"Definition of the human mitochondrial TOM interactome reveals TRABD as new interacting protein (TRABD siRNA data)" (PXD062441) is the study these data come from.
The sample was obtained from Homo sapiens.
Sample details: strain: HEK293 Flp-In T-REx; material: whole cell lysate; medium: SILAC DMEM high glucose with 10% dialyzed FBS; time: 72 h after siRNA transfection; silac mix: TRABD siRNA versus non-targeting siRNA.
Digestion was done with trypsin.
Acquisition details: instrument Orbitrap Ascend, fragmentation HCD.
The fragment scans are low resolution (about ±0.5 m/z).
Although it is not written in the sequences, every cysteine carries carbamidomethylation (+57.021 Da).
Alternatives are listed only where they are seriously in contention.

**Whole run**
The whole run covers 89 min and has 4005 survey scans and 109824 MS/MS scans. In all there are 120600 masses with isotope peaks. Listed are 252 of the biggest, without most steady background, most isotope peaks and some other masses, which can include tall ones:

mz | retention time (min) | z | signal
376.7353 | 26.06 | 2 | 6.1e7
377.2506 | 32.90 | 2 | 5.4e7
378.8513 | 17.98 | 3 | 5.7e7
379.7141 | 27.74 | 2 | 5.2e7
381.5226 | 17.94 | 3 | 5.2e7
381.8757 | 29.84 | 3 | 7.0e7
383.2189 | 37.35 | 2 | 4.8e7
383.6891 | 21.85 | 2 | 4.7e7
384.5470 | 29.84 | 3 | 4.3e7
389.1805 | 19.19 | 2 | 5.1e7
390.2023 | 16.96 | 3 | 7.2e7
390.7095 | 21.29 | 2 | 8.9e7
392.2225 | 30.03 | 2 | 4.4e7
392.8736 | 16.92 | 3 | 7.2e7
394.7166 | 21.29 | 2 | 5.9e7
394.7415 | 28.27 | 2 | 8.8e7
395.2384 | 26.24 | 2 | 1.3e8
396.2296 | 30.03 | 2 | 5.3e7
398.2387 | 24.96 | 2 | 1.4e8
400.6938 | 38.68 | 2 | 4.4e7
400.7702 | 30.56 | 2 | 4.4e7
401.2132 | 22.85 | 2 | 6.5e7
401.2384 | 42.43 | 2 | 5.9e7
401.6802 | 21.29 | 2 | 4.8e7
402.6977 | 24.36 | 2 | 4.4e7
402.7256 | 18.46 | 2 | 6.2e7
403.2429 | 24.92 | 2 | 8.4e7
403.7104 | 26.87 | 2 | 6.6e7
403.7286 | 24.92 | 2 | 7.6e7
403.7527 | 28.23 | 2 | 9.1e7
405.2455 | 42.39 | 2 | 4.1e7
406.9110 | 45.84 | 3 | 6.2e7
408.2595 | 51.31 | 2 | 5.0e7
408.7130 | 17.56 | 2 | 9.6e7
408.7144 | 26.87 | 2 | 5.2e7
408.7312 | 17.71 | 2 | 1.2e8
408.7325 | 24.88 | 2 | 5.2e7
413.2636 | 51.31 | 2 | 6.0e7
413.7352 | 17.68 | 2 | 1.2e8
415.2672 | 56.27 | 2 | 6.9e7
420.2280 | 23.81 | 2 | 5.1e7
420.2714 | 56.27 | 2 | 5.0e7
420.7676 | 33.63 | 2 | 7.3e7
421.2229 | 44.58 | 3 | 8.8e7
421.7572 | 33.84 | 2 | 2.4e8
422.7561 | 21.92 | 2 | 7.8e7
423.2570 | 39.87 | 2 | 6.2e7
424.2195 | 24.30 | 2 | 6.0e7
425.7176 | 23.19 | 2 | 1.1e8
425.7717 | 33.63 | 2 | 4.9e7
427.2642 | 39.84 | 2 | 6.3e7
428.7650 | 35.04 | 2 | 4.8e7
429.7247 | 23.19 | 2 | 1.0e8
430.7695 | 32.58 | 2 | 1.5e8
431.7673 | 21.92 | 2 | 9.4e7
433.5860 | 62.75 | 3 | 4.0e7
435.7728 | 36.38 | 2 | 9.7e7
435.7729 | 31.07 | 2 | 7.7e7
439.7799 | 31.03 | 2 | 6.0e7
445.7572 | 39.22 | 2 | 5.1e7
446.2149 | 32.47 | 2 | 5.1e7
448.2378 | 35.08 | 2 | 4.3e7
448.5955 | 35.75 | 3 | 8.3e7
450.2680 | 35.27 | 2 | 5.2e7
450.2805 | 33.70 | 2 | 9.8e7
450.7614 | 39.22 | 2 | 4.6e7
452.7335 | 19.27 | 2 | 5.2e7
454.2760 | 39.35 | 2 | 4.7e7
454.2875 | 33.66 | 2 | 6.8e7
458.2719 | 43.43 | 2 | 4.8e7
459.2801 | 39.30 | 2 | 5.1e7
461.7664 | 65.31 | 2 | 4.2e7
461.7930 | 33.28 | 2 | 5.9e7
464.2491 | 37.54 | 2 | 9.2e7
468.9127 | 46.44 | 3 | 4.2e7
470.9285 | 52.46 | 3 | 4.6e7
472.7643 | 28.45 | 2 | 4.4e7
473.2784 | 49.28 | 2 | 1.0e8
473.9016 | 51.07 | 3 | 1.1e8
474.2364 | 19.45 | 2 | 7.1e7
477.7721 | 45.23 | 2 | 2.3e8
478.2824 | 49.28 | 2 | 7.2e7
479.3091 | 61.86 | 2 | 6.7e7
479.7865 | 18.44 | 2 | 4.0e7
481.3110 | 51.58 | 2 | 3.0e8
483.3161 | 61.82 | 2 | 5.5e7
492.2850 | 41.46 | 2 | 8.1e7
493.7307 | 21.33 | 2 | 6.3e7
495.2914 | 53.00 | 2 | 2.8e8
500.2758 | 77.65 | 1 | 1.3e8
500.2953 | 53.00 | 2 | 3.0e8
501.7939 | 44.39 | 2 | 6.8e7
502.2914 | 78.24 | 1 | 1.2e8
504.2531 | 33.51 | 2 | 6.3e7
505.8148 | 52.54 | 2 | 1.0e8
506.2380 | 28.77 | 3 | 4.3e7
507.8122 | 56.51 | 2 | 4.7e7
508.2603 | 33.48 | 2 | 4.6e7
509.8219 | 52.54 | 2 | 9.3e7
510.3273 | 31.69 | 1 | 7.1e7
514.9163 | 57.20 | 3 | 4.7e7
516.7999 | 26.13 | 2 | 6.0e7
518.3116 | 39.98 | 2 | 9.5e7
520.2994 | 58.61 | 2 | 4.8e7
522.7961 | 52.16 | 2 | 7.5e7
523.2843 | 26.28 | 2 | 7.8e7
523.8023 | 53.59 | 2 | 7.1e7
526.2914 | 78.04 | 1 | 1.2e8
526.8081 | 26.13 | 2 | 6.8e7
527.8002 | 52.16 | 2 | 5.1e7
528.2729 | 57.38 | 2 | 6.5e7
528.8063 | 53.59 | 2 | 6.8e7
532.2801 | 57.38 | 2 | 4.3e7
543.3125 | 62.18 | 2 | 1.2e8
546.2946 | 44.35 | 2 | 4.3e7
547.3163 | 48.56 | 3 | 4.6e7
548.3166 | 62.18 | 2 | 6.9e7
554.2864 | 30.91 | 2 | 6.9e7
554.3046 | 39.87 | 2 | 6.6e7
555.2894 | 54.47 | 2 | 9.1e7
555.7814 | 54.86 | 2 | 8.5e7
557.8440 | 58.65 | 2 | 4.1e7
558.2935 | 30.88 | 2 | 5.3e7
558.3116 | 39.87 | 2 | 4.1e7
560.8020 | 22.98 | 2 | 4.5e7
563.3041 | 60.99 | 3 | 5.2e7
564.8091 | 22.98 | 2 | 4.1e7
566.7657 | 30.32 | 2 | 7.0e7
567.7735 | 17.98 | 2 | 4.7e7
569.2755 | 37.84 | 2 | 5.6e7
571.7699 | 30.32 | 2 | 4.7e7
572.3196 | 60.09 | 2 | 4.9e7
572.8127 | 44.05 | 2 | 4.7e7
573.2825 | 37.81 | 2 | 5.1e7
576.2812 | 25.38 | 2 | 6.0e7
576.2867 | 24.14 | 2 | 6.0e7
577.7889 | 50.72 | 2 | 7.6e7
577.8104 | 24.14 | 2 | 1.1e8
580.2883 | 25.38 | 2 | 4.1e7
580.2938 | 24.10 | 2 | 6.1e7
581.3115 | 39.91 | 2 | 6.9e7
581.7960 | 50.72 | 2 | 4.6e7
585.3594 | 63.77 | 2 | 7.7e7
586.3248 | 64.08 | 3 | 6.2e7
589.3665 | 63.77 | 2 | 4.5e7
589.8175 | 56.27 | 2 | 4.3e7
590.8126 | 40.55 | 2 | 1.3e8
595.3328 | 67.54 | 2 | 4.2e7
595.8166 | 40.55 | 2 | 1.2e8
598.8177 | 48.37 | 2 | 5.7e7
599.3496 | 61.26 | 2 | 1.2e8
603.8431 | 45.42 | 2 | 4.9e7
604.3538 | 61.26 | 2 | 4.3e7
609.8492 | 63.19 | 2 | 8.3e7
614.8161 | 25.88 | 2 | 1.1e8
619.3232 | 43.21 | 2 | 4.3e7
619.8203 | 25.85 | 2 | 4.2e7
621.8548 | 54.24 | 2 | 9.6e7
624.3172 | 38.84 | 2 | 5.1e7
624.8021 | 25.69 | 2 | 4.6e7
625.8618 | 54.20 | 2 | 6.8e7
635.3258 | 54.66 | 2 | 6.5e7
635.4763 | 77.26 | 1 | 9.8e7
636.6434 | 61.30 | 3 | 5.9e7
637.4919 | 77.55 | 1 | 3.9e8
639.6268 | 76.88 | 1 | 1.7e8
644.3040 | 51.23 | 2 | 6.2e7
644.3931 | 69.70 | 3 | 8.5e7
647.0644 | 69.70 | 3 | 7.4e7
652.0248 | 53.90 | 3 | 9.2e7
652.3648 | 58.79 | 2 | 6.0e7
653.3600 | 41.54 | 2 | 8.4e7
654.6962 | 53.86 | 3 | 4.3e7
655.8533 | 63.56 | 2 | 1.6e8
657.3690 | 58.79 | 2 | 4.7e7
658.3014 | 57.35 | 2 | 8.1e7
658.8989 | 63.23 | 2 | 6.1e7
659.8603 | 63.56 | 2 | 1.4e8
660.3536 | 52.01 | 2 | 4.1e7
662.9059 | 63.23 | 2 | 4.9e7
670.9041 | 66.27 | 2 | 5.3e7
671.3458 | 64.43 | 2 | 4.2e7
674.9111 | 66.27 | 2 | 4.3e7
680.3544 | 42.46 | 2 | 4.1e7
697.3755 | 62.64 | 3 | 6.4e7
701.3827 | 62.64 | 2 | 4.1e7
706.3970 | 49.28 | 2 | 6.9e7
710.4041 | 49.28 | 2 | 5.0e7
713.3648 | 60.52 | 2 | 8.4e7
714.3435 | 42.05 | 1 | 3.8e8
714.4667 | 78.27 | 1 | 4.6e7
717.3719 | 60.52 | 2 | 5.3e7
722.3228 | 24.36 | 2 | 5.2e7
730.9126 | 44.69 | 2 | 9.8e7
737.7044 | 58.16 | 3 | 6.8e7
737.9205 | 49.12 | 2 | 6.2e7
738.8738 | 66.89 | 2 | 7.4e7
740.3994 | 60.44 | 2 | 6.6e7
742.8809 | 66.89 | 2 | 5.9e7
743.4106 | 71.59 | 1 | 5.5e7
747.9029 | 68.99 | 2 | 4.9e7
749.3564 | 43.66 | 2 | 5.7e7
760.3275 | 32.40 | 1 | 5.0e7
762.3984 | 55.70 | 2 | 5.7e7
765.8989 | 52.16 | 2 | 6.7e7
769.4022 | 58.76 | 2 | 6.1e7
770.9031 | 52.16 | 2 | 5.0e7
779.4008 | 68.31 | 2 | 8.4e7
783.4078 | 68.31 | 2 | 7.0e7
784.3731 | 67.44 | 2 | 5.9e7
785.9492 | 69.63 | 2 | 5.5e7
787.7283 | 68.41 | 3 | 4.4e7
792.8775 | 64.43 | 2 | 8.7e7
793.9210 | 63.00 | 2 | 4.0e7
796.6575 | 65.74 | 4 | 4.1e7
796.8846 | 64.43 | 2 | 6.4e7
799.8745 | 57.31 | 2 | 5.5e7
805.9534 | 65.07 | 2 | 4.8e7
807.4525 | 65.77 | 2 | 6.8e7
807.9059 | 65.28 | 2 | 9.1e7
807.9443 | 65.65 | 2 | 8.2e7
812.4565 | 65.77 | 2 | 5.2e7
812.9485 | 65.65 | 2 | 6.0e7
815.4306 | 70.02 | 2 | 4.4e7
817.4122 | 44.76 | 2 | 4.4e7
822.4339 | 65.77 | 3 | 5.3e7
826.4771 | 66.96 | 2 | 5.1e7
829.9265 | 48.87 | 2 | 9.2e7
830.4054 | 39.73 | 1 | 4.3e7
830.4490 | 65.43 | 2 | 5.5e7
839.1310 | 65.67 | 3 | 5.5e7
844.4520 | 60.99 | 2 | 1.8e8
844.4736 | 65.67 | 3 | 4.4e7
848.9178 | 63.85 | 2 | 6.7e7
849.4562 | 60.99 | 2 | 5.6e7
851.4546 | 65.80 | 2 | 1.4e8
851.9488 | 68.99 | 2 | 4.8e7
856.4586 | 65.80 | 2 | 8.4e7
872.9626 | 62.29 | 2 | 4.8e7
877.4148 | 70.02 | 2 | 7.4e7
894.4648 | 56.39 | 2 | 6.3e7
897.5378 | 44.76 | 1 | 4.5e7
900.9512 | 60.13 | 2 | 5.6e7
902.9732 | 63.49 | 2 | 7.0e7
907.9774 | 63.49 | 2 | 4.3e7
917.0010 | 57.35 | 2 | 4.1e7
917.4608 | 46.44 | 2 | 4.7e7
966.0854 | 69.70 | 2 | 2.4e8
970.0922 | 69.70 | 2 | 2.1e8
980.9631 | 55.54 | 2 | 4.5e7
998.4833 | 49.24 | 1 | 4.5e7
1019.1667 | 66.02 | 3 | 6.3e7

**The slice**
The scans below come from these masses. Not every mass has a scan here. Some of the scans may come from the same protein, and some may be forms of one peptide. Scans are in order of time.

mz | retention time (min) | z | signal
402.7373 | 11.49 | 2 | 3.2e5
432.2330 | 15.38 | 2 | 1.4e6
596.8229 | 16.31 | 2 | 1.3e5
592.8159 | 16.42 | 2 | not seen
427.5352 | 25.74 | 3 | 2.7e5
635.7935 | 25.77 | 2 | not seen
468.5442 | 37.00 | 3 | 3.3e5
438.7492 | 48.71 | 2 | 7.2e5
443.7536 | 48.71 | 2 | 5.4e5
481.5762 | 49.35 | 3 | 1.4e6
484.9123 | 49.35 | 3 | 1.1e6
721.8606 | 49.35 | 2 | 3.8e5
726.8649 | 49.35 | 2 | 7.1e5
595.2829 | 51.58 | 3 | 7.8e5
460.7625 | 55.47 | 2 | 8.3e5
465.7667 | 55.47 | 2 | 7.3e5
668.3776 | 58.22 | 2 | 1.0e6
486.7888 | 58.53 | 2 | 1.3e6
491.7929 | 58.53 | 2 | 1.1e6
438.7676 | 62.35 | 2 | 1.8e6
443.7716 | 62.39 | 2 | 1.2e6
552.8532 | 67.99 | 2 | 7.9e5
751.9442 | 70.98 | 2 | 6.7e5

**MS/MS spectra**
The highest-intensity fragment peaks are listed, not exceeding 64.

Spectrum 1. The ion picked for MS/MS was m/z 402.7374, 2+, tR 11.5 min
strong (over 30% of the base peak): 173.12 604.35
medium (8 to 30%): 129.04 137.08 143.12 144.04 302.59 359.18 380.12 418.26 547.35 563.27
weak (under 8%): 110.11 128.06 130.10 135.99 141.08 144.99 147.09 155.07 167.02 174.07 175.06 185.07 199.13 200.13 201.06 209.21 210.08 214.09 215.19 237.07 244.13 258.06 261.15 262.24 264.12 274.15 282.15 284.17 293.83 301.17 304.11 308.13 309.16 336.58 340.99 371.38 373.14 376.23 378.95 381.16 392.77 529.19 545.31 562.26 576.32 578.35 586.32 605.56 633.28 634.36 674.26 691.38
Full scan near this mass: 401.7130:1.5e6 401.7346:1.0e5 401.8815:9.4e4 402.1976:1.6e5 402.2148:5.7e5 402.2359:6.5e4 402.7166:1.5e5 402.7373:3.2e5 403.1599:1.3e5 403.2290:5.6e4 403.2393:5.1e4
Candidate sequences:
1. SLGEK[+8.0142]PR[+10.0083]	99%
Protein: Myb-binding protein 1A (MYBBP1A, Q9BQG0)
Fragment matches: y1 at 185.07, y2 at 282.15, y3 at 418.26, y4 at 547.35, y5 at 604.35, y5++ at 302.59, b3 at 258.06, y2-H2O at 264.12, y5-H2O at 586.32, a2 at 173.12, y6++ or a4 at 359.18

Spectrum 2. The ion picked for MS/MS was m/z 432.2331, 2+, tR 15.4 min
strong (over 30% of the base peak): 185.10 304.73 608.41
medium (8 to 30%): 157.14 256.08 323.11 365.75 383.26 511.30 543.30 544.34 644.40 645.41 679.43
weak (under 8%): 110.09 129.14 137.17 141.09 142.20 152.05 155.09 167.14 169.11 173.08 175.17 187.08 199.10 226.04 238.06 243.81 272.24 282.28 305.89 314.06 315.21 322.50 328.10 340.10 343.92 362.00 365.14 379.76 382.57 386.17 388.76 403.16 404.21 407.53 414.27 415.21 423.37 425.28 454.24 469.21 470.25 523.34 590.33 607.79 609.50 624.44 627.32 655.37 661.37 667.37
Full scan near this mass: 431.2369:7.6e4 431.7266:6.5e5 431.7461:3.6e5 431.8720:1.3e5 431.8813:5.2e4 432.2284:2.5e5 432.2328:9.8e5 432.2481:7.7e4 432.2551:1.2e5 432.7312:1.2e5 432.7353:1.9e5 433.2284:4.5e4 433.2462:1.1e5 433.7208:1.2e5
Candidate sequences:
1. SPAPGAPTR[+10.0083]	99%
Protein: Myb-binding protein 1A (MYBBP1A, Q9BQG0)
Fragment matches: y3 at 383.26, y4 at 454.24, y5 at 511.30, y6 at 608.41, y6++ at 304.73, y7 at 679.43, b3 at 256.08, y6-H2O at 590.33, b3-H2O at 238.06, a2 at 157.14, y1 or b2 at 185.10, y6 isotope at 609.50

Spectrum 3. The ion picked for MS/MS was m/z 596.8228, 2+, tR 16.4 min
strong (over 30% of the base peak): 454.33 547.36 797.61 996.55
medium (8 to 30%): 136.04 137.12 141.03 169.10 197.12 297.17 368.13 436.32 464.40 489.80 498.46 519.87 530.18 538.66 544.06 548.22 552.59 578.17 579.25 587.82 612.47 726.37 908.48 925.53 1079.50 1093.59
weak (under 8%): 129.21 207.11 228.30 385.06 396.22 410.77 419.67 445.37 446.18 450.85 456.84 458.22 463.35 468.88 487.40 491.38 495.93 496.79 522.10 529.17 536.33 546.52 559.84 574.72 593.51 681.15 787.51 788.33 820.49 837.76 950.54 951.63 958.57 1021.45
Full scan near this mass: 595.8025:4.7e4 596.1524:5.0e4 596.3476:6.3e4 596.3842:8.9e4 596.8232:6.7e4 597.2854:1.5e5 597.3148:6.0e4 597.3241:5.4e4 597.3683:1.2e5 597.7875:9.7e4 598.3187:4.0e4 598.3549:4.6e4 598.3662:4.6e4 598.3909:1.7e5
Candidate sequences:
1. VPAQANGTPTTK[+8.0142]	99%
Protein: Myb-binding protein 1A (MYBBP1A, Q9BQG0)
Fragment matches: y4 at 454.33, y6 at 612.47, y7 at 726.37, y8 at 797.61, y9 at 925.53, y9++ at 463.35, y10 at 996.55, y11 at 1093.59, y11++ at 547.36, b2 at 197.12, b4 at 396.22, y4-H2O at 436.32, y9-NH3 at 908.48, y10-H2O++ at 489.80, b11-NH3 at 1021.45, a2 at 169.10, parent-H2O++ at 587.82

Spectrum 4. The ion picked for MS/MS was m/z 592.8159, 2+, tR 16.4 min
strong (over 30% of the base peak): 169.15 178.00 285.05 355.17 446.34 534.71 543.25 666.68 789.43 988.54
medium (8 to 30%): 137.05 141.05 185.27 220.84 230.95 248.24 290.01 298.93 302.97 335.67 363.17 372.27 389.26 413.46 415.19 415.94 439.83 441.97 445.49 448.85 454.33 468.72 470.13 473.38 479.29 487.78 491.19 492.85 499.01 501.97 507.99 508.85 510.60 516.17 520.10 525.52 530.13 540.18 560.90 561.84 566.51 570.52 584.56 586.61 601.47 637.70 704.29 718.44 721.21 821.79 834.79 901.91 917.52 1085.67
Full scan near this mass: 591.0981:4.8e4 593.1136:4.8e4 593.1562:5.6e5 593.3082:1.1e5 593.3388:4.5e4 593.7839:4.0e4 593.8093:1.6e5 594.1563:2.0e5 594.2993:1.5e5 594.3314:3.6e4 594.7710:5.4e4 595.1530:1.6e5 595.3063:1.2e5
Relative to scan 3, this peptide measures about 8.01 Da lighter. Moved by the same mass: scan 3's y4 to 446.34, y7 to 718.44, y8 to 789.43, y9 to 917.52, y10 to 988.54.
Candidate sequences:
1. VPAQANGTPTTK	99%
Protein: Myb-binding protein 1A (MYBBP1A, Q9BQG0)
Fragment matches: y2 at 248.24, y4 at 446.34, y6++ at 302.97, y7 at 718.44, y8 at 789.43, y9 at 917.52, y10 at 988.54, y11 at 1085.67, y11++ at 543.25, a2 at 169.15

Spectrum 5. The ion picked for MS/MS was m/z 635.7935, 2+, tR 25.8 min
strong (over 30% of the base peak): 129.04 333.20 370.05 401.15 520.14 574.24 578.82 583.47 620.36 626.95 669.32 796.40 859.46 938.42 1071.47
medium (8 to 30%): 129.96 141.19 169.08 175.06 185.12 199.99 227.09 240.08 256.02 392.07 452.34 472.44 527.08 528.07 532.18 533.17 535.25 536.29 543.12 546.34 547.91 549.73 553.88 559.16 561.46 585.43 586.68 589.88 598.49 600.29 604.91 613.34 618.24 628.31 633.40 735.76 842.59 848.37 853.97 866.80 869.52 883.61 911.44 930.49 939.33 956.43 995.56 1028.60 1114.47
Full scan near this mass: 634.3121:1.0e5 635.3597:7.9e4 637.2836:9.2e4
Candidate sequences:
1. AQDSSLHMPER	99%
Protein: Myb-binding protein 1A (MYBBP1A, Q9BQG0)
Fragment matches: y1 at 175.06, y3 at 401.15, y4 at 532.18, y5 at 669.32, y7 at 869.52, y8 at 956.43, y9 at 1071.47, y10++ at 600.29, b2 at 199.99, parent-H2O++ at 626.95

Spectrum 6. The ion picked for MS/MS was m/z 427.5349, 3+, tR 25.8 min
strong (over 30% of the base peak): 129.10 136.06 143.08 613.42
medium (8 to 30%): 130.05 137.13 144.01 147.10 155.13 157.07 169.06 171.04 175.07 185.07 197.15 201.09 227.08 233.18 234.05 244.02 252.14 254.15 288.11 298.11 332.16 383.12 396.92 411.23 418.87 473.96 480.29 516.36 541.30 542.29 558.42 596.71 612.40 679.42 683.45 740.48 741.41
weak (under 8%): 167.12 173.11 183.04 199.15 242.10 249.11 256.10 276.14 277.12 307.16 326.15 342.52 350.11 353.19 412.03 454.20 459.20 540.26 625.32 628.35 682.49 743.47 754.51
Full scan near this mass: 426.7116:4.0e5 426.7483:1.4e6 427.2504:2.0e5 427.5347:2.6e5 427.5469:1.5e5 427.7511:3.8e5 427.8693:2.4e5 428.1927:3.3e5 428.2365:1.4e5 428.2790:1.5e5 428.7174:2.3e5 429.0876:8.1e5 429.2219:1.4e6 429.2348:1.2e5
Relative to scan 5, this peptide measures about 10.01 Da heavier. Shifted by that mass: that scan's y1 to 185.07, y3 to 411.23, y4 to 542.29, y5 to 679.42.
Candidate sequences:
1. AQDSSLHMPER[+10.0083]	90%
Protein: Myb-binding protein 1A (MYBBP1A, Q9BQG0)
Fragment matches: y1 at 185.07, y3 at 411.23, y4 at 542.29, y5 at 679.42, y6++ at 396.92, y9++ at 541.30, y1-H2O at 167.12, b2-NH3 at 183.04, b3-NH3 at 298.11, y3 isotope at 412.03

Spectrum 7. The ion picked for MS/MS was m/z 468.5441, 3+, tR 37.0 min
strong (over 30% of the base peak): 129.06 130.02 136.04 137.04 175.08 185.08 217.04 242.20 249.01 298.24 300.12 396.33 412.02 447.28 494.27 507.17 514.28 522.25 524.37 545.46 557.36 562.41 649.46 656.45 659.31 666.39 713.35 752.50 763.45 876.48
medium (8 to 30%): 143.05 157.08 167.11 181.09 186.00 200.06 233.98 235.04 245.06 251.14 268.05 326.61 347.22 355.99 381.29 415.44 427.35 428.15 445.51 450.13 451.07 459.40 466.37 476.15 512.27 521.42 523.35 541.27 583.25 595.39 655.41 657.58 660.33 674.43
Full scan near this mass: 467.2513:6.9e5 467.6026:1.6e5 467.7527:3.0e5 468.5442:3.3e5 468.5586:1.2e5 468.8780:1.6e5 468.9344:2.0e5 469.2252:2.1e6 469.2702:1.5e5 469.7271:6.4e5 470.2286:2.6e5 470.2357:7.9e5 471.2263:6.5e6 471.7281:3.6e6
Candidate sequences:
1. NFEHLNSDFDR[+10.0083]	99%
Protein: NADP-dependent malic enzyme (ME1, P48163)
Fragment matches: y1 at 185.08, y2 at 300.12, y3 at 447.28, y4 at 562.41, y5 at 649.46, y6 at 763.45, y7 at 876.48, y8++ at 507.17, y1-H2O at 167.11

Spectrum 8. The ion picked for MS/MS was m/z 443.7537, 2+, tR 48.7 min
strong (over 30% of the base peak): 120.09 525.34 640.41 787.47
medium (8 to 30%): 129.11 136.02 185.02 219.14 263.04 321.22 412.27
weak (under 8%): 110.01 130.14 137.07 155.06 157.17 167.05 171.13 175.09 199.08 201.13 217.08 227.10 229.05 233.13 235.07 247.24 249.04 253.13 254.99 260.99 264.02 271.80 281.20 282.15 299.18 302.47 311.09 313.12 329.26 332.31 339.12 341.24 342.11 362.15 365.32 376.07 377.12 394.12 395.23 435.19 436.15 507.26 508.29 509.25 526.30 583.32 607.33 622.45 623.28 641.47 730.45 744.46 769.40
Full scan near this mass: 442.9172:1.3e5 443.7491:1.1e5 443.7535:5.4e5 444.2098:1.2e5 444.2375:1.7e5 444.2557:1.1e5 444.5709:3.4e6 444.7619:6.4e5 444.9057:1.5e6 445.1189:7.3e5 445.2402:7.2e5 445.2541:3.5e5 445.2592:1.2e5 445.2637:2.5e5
Candidate sequences:
1. VFDLLNR[+10.0083]	99%
Protein: Kinesin-like protein KIF2A (KIF2A, O00139)
Fragment matches: y1 at 185.02, y2 at 299.18, y3 at 412.27, y4 at 525.34, y4++ at 263.04, y5 at 640.41, y6 at 787.47, b2 at 247.24, b3 at 362.15, y2-H2O at 281.20, y3-NH3 at 395.23, y4-NH3 at 508.29, y5-H2O at 622.45, y6-H2O at 769.40, a2 at 219.14, immonium F at 120.09, y4 isotope at 526.30, y5 isotope at 641.47

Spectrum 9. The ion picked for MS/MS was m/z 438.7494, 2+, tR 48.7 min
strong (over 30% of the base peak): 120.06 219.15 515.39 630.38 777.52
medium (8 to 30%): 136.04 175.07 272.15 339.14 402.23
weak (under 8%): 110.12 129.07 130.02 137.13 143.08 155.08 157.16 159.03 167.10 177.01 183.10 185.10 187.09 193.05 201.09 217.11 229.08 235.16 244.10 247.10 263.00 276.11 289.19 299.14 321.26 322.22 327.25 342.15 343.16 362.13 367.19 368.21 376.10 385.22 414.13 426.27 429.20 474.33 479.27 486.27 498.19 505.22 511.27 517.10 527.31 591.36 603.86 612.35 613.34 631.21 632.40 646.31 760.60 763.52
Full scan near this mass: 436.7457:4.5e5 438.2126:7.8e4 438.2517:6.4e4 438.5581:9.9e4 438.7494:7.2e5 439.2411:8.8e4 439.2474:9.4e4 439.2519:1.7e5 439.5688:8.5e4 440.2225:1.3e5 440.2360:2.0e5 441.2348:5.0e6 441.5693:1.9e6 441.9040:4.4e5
Against scan 8, this peptide measures about 10.01 Da lighter. Recurring here: that scan's b2 and b3. Moved by the same mass: that scan's y1 to 175.07, y2 to 289.19, y3 to 402.23, y4 to 515.39, y5 to 630.38.
Candidate sequences:
1. VFDLLNR	99%
Protein: Kinesin-like protein KIF2A (KIF2A, O00139)
Fragment matches: y1 at 175.07, y2 at 289.19, y3 at 402.23, y4 at 515.39, y5 at 630.38, y6 at 777.52, b2 at 247.10, b3 at 362.13, y2-NH3 at 272.15, y3-NH3 at 385.22, y5-H2O at 612.35, y5-NH3 at 613.34, b2-H2O at 229.08, a2 at 219.15, immonium F at 120.06, y5 isotope at 631.21

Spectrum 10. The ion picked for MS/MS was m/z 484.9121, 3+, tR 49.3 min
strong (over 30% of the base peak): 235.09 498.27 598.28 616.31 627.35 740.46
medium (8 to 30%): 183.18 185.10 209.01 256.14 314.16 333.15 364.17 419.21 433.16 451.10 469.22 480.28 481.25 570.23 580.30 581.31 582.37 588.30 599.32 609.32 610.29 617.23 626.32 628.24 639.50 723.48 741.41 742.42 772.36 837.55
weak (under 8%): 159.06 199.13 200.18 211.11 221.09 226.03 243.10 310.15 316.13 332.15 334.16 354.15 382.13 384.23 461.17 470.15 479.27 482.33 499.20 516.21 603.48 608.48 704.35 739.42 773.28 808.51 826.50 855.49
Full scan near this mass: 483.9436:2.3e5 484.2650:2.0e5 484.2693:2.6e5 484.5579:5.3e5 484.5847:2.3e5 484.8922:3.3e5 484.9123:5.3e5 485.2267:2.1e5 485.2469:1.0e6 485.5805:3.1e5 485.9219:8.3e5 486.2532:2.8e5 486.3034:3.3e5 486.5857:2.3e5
Candidate sequences:
1. HPFSFPLENQAR[+10.0083]	99%
Protein: Myb-binding protein 1A (MYBBP1A, Q9BQG0)
Fragment matches: y1 at 185.10, y2 at 256.14, y3 at 384.23, y4 at 498.27, y5 at 627.35, y5++ at 314.16, y6 at 740.46, y7 at 837.55, y7++ at 419.21, b2 at 235.09, b3 at 382.13, b4 at 469.22, b5 at 616.31, b7 at 826.50, y4-H2O at 480.28, y4-NH3 at 481.25, y5-H2O at 609.32, b3-H2O at 364.17, b5-H2O at 598.28, b7-H2O at 808.51, a3 at 354.15, a5 at 588.30, b4 isotope at 470.15, y4 isotope at 499.20, b5 isotope at 617.23, y5 isotope at 628.24, y6 isotope at 741.41

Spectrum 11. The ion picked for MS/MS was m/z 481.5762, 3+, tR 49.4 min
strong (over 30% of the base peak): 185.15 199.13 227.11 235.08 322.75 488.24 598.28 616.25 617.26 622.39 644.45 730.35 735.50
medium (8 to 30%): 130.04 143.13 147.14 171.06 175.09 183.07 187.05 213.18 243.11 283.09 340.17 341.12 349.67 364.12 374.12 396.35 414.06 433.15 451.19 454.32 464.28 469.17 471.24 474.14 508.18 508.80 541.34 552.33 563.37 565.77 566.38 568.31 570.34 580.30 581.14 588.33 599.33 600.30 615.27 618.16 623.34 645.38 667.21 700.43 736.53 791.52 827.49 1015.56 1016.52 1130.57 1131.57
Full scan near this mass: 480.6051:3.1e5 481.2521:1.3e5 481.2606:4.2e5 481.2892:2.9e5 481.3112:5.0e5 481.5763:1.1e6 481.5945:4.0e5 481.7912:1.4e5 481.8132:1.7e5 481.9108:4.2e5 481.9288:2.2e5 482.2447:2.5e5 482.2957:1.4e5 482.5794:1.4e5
Against scan 10, this peptide measures about 10.01 Da lighter. The peaks in common include scan 10's b2, b4 and b5. Moved by the same mass: that scan's y1 to 175.09, y3 to 374.12, y4 to 488.24, y5 to 617.26, y6 to 730.35.
Candidate sequences:
1. HPFSFPLENQAR	99%
Protein: Myb-binding protein 1A (MYBBP1A, Q9BQG0)
Fragment matches: y1 at 175.09, y3 at 374.12, y4 at 488.24, y5 at 617.26, y6 at 730.35, y7 at 827.49, b2 at 235.08, b4 at 469.17, b5 at 616.25, y4-NH3 at 471.24, y11-H2O++ at 644.45, b3-H2O at 364.12, b4-H2O at 451.19, b5-H2O at 598.28, y7++ or b7++ at 414.06, y5 isotope at 618.16

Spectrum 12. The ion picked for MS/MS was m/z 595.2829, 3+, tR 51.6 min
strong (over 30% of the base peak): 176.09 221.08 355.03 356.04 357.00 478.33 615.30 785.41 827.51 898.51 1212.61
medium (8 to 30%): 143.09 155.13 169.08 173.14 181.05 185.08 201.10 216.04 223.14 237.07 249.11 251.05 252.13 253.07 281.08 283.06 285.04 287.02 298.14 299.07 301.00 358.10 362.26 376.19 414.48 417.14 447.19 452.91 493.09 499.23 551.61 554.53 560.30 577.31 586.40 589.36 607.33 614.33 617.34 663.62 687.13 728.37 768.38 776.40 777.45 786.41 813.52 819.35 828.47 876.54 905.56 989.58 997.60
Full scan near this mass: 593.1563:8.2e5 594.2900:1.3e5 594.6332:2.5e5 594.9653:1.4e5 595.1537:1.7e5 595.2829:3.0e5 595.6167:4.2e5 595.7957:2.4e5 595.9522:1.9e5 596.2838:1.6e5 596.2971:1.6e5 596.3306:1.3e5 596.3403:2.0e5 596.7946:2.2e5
Candidate sequences:
1. FTYCSQVLGLHCYK[+8.0142]	99%
Protein: E3 ubiquitin/ISG15 ligase TRIM25 (TRIM25, Q14258)
Fragment matches: y1 at 155.13, y3 at 478.33, y4 at 615.30, y5 at 728.37, y6 at 785.41, y7 at 898.51, y8 at 997.60, y8++ at 499.23, y9+++ at 376.19, y10 at 1212.61, y11++ at 687.13, b2 at 249.11, a2 at 221.08, y12++ or y6-NH3 at 768.38, parent-H2O+++ at 589.36, y6 isotope at 786.41

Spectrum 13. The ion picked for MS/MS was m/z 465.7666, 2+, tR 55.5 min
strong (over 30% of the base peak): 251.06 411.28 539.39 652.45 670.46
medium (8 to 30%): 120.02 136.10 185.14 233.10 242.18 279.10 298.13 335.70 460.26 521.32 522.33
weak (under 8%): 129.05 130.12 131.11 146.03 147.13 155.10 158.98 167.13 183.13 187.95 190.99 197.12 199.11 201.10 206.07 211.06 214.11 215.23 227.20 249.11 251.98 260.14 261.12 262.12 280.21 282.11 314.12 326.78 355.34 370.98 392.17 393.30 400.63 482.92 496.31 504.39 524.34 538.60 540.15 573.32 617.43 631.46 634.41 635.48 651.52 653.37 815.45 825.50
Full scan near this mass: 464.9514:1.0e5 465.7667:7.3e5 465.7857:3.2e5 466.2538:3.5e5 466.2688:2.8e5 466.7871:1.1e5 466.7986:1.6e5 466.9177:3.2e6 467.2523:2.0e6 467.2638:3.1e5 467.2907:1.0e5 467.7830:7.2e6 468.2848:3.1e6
Candidate sequences:
1. DYLQLLR[+10.0083]	99%
Protein: SLC35A4 upstream open reading frame protein (SLC35A4, L0R6Q1)
Fragment matches: y1 at 185.14, y2 at 298.13, y3 at 411.28, y4 at 539.39, y5 at 652.45, y6 at 815.45, b2 at 279.10, b3 at 392.17, y1-H2O at 167.13, y3-H2O at 393.30, y4-H2O at 521.32, y4-NH3 at 522.33, y5-H2O at 634.41, y5-NH3 at 635.48, b2-H2O at 261.12, a2 at 251.06, immonium Y at 136.10, y5 isotope at 653.37

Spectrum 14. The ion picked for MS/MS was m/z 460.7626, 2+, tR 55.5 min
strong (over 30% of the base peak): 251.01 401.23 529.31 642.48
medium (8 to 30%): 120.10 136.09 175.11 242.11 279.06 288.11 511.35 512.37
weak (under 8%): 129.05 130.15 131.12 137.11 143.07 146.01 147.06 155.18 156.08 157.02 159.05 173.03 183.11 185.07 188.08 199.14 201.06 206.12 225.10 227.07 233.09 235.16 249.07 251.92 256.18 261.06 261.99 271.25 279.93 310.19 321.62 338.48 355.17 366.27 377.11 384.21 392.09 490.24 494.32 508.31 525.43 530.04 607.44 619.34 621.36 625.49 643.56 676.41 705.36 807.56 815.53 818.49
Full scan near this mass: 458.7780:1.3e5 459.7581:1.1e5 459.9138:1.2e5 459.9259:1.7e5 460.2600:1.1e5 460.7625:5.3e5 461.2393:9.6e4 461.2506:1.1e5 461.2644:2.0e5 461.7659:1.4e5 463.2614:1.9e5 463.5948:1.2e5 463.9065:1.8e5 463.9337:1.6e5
Relative to scan 13, this peptide measures about 10.01 Da lighter. The peaks in common include scan 13's b2 and b3. Moved by the same mass: that scan's y1 to 175.11, y2 to 288.11, y3 to 401.23, y4 to 529.31, y5 to 642.48.
Candidate sequences:
1. DYLQLLR	99%
Protein: SLC35A4 upstream open reading frame protein (SLC35A4, L0R6Q1)
Fragment matches: y1 at 175.11, y2 at 288.11, y3 at 401.23, y4 at 529.31, y5 at 642.48, b2 at 279.06, b3 at 392.09, y3-NH3 at 384.21, y4-H2O at 511.35, y4-NH3 at 512.37, b2-H2O at 261.06, a2 at 251.01, immonium Y at 136.09, y5 isotope at 643.56

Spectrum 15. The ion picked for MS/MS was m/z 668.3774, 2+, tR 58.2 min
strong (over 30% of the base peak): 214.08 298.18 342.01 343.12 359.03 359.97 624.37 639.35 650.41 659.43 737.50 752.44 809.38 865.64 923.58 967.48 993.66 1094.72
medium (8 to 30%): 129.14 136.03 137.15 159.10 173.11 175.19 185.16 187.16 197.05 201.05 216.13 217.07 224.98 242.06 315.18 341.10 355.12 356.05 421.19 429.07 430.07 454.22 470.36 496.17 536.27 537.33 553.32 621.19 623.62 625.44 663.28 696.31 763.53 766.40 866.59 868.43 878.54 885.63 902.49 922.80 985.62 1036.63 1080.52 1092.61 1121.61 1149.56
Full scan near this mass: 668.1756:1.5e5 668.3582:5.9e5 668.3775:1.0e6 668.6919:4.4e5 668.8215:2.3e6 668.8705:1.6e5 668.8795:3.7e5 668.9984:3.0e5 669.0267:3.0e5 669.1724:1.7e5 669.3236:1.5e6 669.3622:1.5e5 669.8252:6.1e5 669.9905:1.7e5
Candidate sequences:
1. QITQLLPEDLR[+10.0083]	99%
Protein: 5'-deoxynucleotidase HDDC2 (HDDC2, Q7Z4H3)
Fragment matches: y1 at 185.16, y2 at 298.18, y5 at 639.35, y6 at 752.44, y7 at 865.64, y8 at 993.66, y9 at 1094.72, b2 at 242.06, b8 at 923.58, b4-NH3 at 454.22, a2 at 214.08, a3 at 315.18, parent-H2O++ at 659.43

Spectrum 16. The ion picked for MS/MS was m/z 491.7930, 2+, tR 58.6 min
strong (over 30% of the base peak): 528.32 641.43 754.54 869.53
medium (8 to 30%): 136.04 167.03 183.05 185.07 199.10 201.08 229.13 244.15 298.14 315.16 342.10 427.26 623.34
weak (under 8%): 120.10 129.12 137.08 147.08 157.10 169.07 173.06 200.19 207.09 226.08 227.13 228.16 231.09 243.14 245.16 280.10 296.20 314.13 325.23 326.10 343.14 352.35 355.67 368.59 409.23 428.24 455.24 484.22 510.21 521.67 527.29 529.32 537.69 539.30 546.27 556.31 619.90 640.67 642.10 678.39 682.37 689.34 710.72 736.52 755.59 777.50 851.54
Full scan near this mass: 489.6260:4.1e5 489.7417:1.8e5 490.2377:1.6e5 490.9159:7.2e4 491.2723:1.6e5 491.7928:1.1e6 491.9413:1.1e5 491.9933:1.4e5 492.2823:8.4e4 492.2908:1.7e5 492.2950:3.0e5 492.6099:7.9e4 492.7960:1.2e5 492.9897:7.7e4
Candidate sequences:
1. IDILTELR[+10.0083]	99%
Protein: Kinesin-like protein KIF2A (KIF2A, O00139)
Fragment matches: y1 at 185.07, y2 at 298.14, y3 at 427.26, y4 at 528.32, y5 at 641.43, y6 at 754.54, y7 at 869.53, b2 at 229.13, b3 at 342.10, b4 at 455.24, b5 at 556.31, y1-H2O at 167.03, y3-H2O at 409.23, y4-H2O at 510.21, y5-H2O at 623.34, y6-H2O at 736.52, y7-H2O at 851.54, a2 at 201.08, a3 at 314.13, y3 isotope at 428.24, y4 isotope at 529.32, y6 isotope at 755.59

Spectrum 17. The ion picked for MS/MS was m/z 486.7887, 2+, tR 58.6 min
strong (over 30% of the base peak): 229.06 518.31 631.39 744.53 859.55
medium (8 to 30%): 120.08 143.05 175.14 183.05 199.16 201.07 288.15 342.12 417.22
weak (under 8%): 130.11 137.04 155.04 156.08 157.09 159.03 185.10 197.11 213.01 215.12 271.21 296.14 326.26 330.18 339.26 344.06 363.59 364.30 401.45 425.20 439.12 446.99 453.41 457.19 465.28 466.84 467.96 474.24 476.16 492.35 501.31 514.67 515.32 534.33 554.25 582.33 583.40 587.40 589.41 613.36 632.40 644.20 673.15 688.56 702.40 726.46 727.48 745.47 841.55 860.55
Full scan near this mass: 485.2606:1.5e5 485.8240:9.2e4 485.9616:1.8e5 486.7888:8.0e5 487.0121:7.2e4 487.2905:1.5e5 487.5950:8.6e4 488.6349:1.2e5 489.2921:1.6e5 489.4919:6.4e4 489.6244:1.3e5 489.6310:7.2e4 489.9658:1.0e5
Compared with scan 16, the neutral mass is about 10.01 Da lighter. Shared peaks include scan 16's b2 and b3. Moved by the same mass: that scan's y1 to 175.14, y2 to 288.15, y3 to 417.22, y4 to 518.31, y5 to 631.39.
Candidate sequences:
1. IDILTELR	99%
Protein: Kinesin-like protein KIF2A (KIF2A, O00139)
Fragment matches: y1 at 175.14, y2 at 288.15, y3 at 417.22, y4 at 518.31, y5 at 631.39, y6 at 744.53, y7 at 859.55, b2 at 229.06, b3 at 342.12, y1-H2O at 157.09, y2-NH3 at 271.21, y4-NH3 at 501.31, y5-H2O at 613.36, y6-H2O at 726.46, y7-H2O at 841.55, a2 at 201.07, y5 isotope at 632.40, y6 isotope at 745.47, y7 isotope at 860.55

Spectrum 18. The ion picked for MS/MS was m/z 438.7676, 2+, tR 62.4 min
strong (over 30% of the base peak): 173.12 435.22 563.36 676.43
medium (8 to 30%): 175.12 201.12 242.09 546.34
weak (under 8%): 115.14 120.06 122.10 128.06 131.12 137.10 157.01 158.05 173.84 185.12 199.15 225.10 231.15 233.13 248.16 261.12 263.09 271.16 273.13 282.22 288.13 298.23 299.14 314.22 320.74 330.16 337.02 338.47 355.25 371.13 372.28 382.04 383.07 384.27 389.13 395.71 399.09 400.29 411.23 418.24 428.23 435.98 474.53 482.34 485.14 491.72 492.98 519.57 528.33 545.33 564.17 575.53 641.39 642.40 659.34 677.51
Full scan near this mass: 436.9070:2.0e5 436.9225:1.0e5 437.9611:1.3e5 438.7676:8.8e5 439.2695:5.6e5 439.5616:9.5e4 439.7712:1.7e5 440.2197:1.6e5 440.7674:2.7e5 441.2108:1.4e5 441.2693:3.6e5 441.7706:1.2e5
Candidate sequences:
1. SLLQFLR	99%
Protein: 5'-deoxynucleotidase HDDC2 (HDDC2, Q7Z4H3)
Fragment matches: y1 at 175.12, y2 at 288.13, y3 at 435.22, y4 at 563.36, y5 at 676.43, b2 at 201.12, b3 at 314.22, y1-NH3 at 158.05, y2-NH3 at 271.16, y3-NH3 at 418.24, y4-H2O at 545.33, y4-NH3 at 546.34, y5-NH3 at 659.34, a2 at 173.12, immonium F at 120.06, y4 isotope at 564.17, y5 isotope at 677.51

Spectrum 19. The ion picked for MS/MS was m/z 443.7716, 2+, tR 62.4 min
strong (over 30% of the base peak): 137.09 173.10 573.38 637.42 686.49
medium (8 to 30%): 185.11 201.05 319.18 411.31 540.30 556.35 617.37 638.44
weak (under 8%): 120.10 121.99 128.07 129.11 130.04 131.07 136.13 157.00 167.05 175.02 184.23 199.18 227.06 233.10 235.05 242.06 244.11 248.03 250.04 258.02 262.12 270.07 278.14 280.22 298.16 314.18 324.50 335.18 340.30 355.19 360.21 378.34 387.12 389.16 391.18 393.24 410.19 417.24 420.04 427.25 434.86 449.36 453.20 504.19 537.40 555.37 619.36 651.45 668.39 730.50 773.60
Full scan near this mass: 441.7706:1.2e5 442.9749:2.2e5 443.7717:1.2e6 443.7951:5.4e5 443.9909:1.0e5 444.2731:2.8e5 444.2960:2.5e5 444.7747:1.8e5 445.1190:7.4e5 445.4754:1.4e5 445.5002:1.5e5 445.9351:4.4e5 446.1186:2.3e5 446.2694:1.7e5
Relative to scan 18, this peptide measures about 10.01 Da heavier. The peaks in common include that scan's b2 and b3. Moved by the same mass: scan 18's y1 to 185.11, y2 to 298.16, y4 to 573.38, y5 to 686.49.
Candidate sequences:
1. SLLQFLR[+10.0083]	95%
Protein: 5'-deoxynucleotidase HDDC2 (HDDC2, Q7Z4H3)
Fragment matches: y1 at 185.11, y2 at 298.16, y4 at 573.38, y5 at 686.49, b2 at 201.05, b3 at 314.18, y1-H2O at 167.05, y2-H2O at 280.22, y3-H2O at 427.25, y4-NH3 at 556.35, a2 at 173.10, immonium F at 120.10

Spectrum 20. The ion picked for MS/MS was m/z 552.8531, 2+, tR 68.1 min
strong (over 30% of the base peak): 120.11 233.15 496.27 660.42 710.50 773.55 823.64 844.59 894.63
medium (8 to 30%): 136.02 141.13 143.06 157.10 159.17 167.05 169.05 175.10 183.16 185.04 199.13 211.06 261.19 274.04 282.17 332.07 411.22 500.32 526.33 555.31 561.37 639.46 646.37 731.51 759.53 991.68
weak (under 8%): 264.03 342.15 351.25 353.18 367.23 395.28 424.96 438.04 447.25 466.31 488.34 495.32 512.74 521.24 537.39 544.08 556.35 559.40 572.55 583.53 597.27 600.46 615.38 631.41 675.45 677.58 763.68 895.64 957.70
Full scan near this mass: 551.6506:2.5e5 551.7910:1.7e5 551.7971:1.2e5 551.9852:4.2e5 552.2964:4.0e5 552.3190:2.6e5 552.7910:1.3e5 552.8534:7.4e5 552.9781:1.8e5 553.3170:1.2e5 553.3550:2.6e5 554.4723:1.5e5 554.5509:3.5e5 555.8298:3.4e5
Candidate sequences:
1. LPAIALDLLR[+10.0083]	99%
Protein: Myb-binding protein 1A (MYBBP1A, Q9BQG0)
Fragment matches: y1 at 185.04, y3 at 411.22, y4 at 526.33, y5 at 639.46, y6 at 710.50, y7 at 823.64, y8 at 894.63, y9 at 991.68, y9++ at 496.27, b2 at 211.06, b3 at 282.17, b4 at 395.28, b5 at 466.31, b6-H2O at 561.37, a2 at 183.16, a4 at 367.23, parent-H2O++ at 544.08, y8 isotope at 895.64

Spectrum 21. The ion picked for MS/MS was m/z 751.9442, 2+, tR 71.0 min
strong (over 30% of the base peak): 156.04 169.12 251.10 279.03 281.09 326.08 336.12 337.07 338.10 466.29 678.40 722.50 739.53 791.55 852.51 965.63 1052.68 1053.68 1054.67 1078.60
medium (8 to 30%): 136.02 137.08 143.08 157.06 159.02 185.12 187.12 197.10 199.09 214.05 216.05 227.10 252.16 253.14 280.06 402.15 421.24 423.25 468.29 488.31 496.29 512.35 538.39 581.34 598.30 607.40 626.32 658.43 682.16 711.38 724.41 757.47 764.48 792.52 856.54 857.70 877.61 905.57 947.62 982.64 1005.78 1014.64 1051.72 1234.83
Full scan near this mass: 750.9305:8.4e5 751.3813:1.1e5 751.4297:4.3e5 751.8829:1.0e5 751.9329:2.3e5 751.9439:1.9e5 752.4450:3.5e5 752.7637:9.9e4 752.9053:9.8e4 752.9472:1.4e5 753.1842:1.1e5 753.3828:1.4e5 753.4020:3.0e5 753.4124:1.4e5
Candidate sequences:
1. AAAFQHLLLLVGIH	99%
Protein: Myb-binding protein 1A (MYBBP1A, Q9BQG0)
Fragment matches: y1 at 156.04, y3 at 326.08, y5 at 538.39, y7 at 764.48, y8 at 877.61, y9 at 1014.64, b2 at 143.08, b3 at 214.05, b6 at 626.32, b7 at 739.53, b8 at 852.51, b9 at 965.63, b10 at 1078.60, b12 at 1234.83, y2-H2O at 251.10, b9-H2O at 947.62, a6 at 598.30, a7 at 711.38

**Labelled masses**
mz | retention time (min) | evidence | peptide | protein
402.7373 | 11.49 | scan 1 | SLGEK[+8.0142]PR[+10.0083] | MYBBP1A
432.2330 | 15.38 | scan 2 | SPAPGAPTR[+10.0083] | MYBBP1A
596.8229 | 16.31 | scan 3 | VPAQANGTPTTK[+8.0142] | MYBBP1A
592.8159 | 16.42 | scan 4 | VPAQANGTPTTK | MYBBP1A
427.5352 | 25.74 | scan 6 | AQDSSLHMPER[+10.0083] | MYBBP1A
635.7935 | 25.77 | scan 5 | AQDSSLHMPER | MYBBP1A
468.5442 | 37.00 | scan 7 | NFEHLNSDFDR[+10.0083] | ME1
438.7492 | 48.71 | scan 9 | VFDLLNR | KIF2A
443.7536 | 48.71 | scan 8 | VFDLLNR[+10.0083] | KIF2A
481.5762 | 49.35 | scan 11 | HPFSFPLENQAR | MYBBP1A
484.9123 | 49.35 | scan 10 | HPFSFPLENQAR[+10.0083] | MYBBP1A
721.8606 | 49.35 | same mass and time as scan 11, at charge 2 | HPFSFPLENQAR | MYBBP1A
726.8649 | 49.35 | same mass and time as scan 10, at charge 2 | HPFSFPLENQAR[+10.0083] | MYBBP1A
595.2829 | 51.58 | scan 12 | FTYCSQVLGLHCYK[+8.0142] | TRIM25
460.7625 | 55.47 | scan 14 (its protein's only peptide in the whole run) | DYLQLLR | SLC35A4 (rests on one peptide)
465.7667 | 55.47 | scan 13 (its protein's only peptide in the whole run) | DYLQLLR[+10.0083] | SLC35A4 (rests on one peptide)
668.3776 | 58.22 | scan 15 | QITQLLPEDLR[+10.0083] | HDDC2
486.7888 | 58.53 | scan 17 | IDILTELR | KIF2A
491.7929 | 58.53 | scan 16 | IDILTELR[+10.0083] | KIF2A
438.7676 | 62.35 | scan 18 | SLLQFLR | HDDC2
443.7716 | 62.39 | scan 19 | SLLQFLR[+10.0083] | HDDC2
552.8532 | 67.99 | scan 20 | LPAIALDLLR[+10.0083] | MYBBP1A
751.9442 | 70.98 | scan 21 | AAAFQHLLLLVGIH | MYBBP1A

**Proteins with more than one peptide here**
- Scans 1, 2, 3, 4, 5, 6, 10, 11, 20 and 21: 7 peptides of Myb-binding protein 1A (MYBBP1A, Q9BQG0). These scans cover residues 264-273, 433-443, 499-510, 592-605, 627-633 and 1220-1240 of its 1328 residues.
- Scans 8, 9, 16 and 17: 2 peptides of Kinesin-like protein KIF2A (KIF2A, O00139). These scans cover residues 374-380 and 671-678 of its 706 residues.
- Scans 15, 18 and 19: 2 peptides of 5'-deoxynucleotidase HDDC2 (HDDC2, Q7Z4H3). These scans cover residues 16-22 and 108-118 of its 204 residues.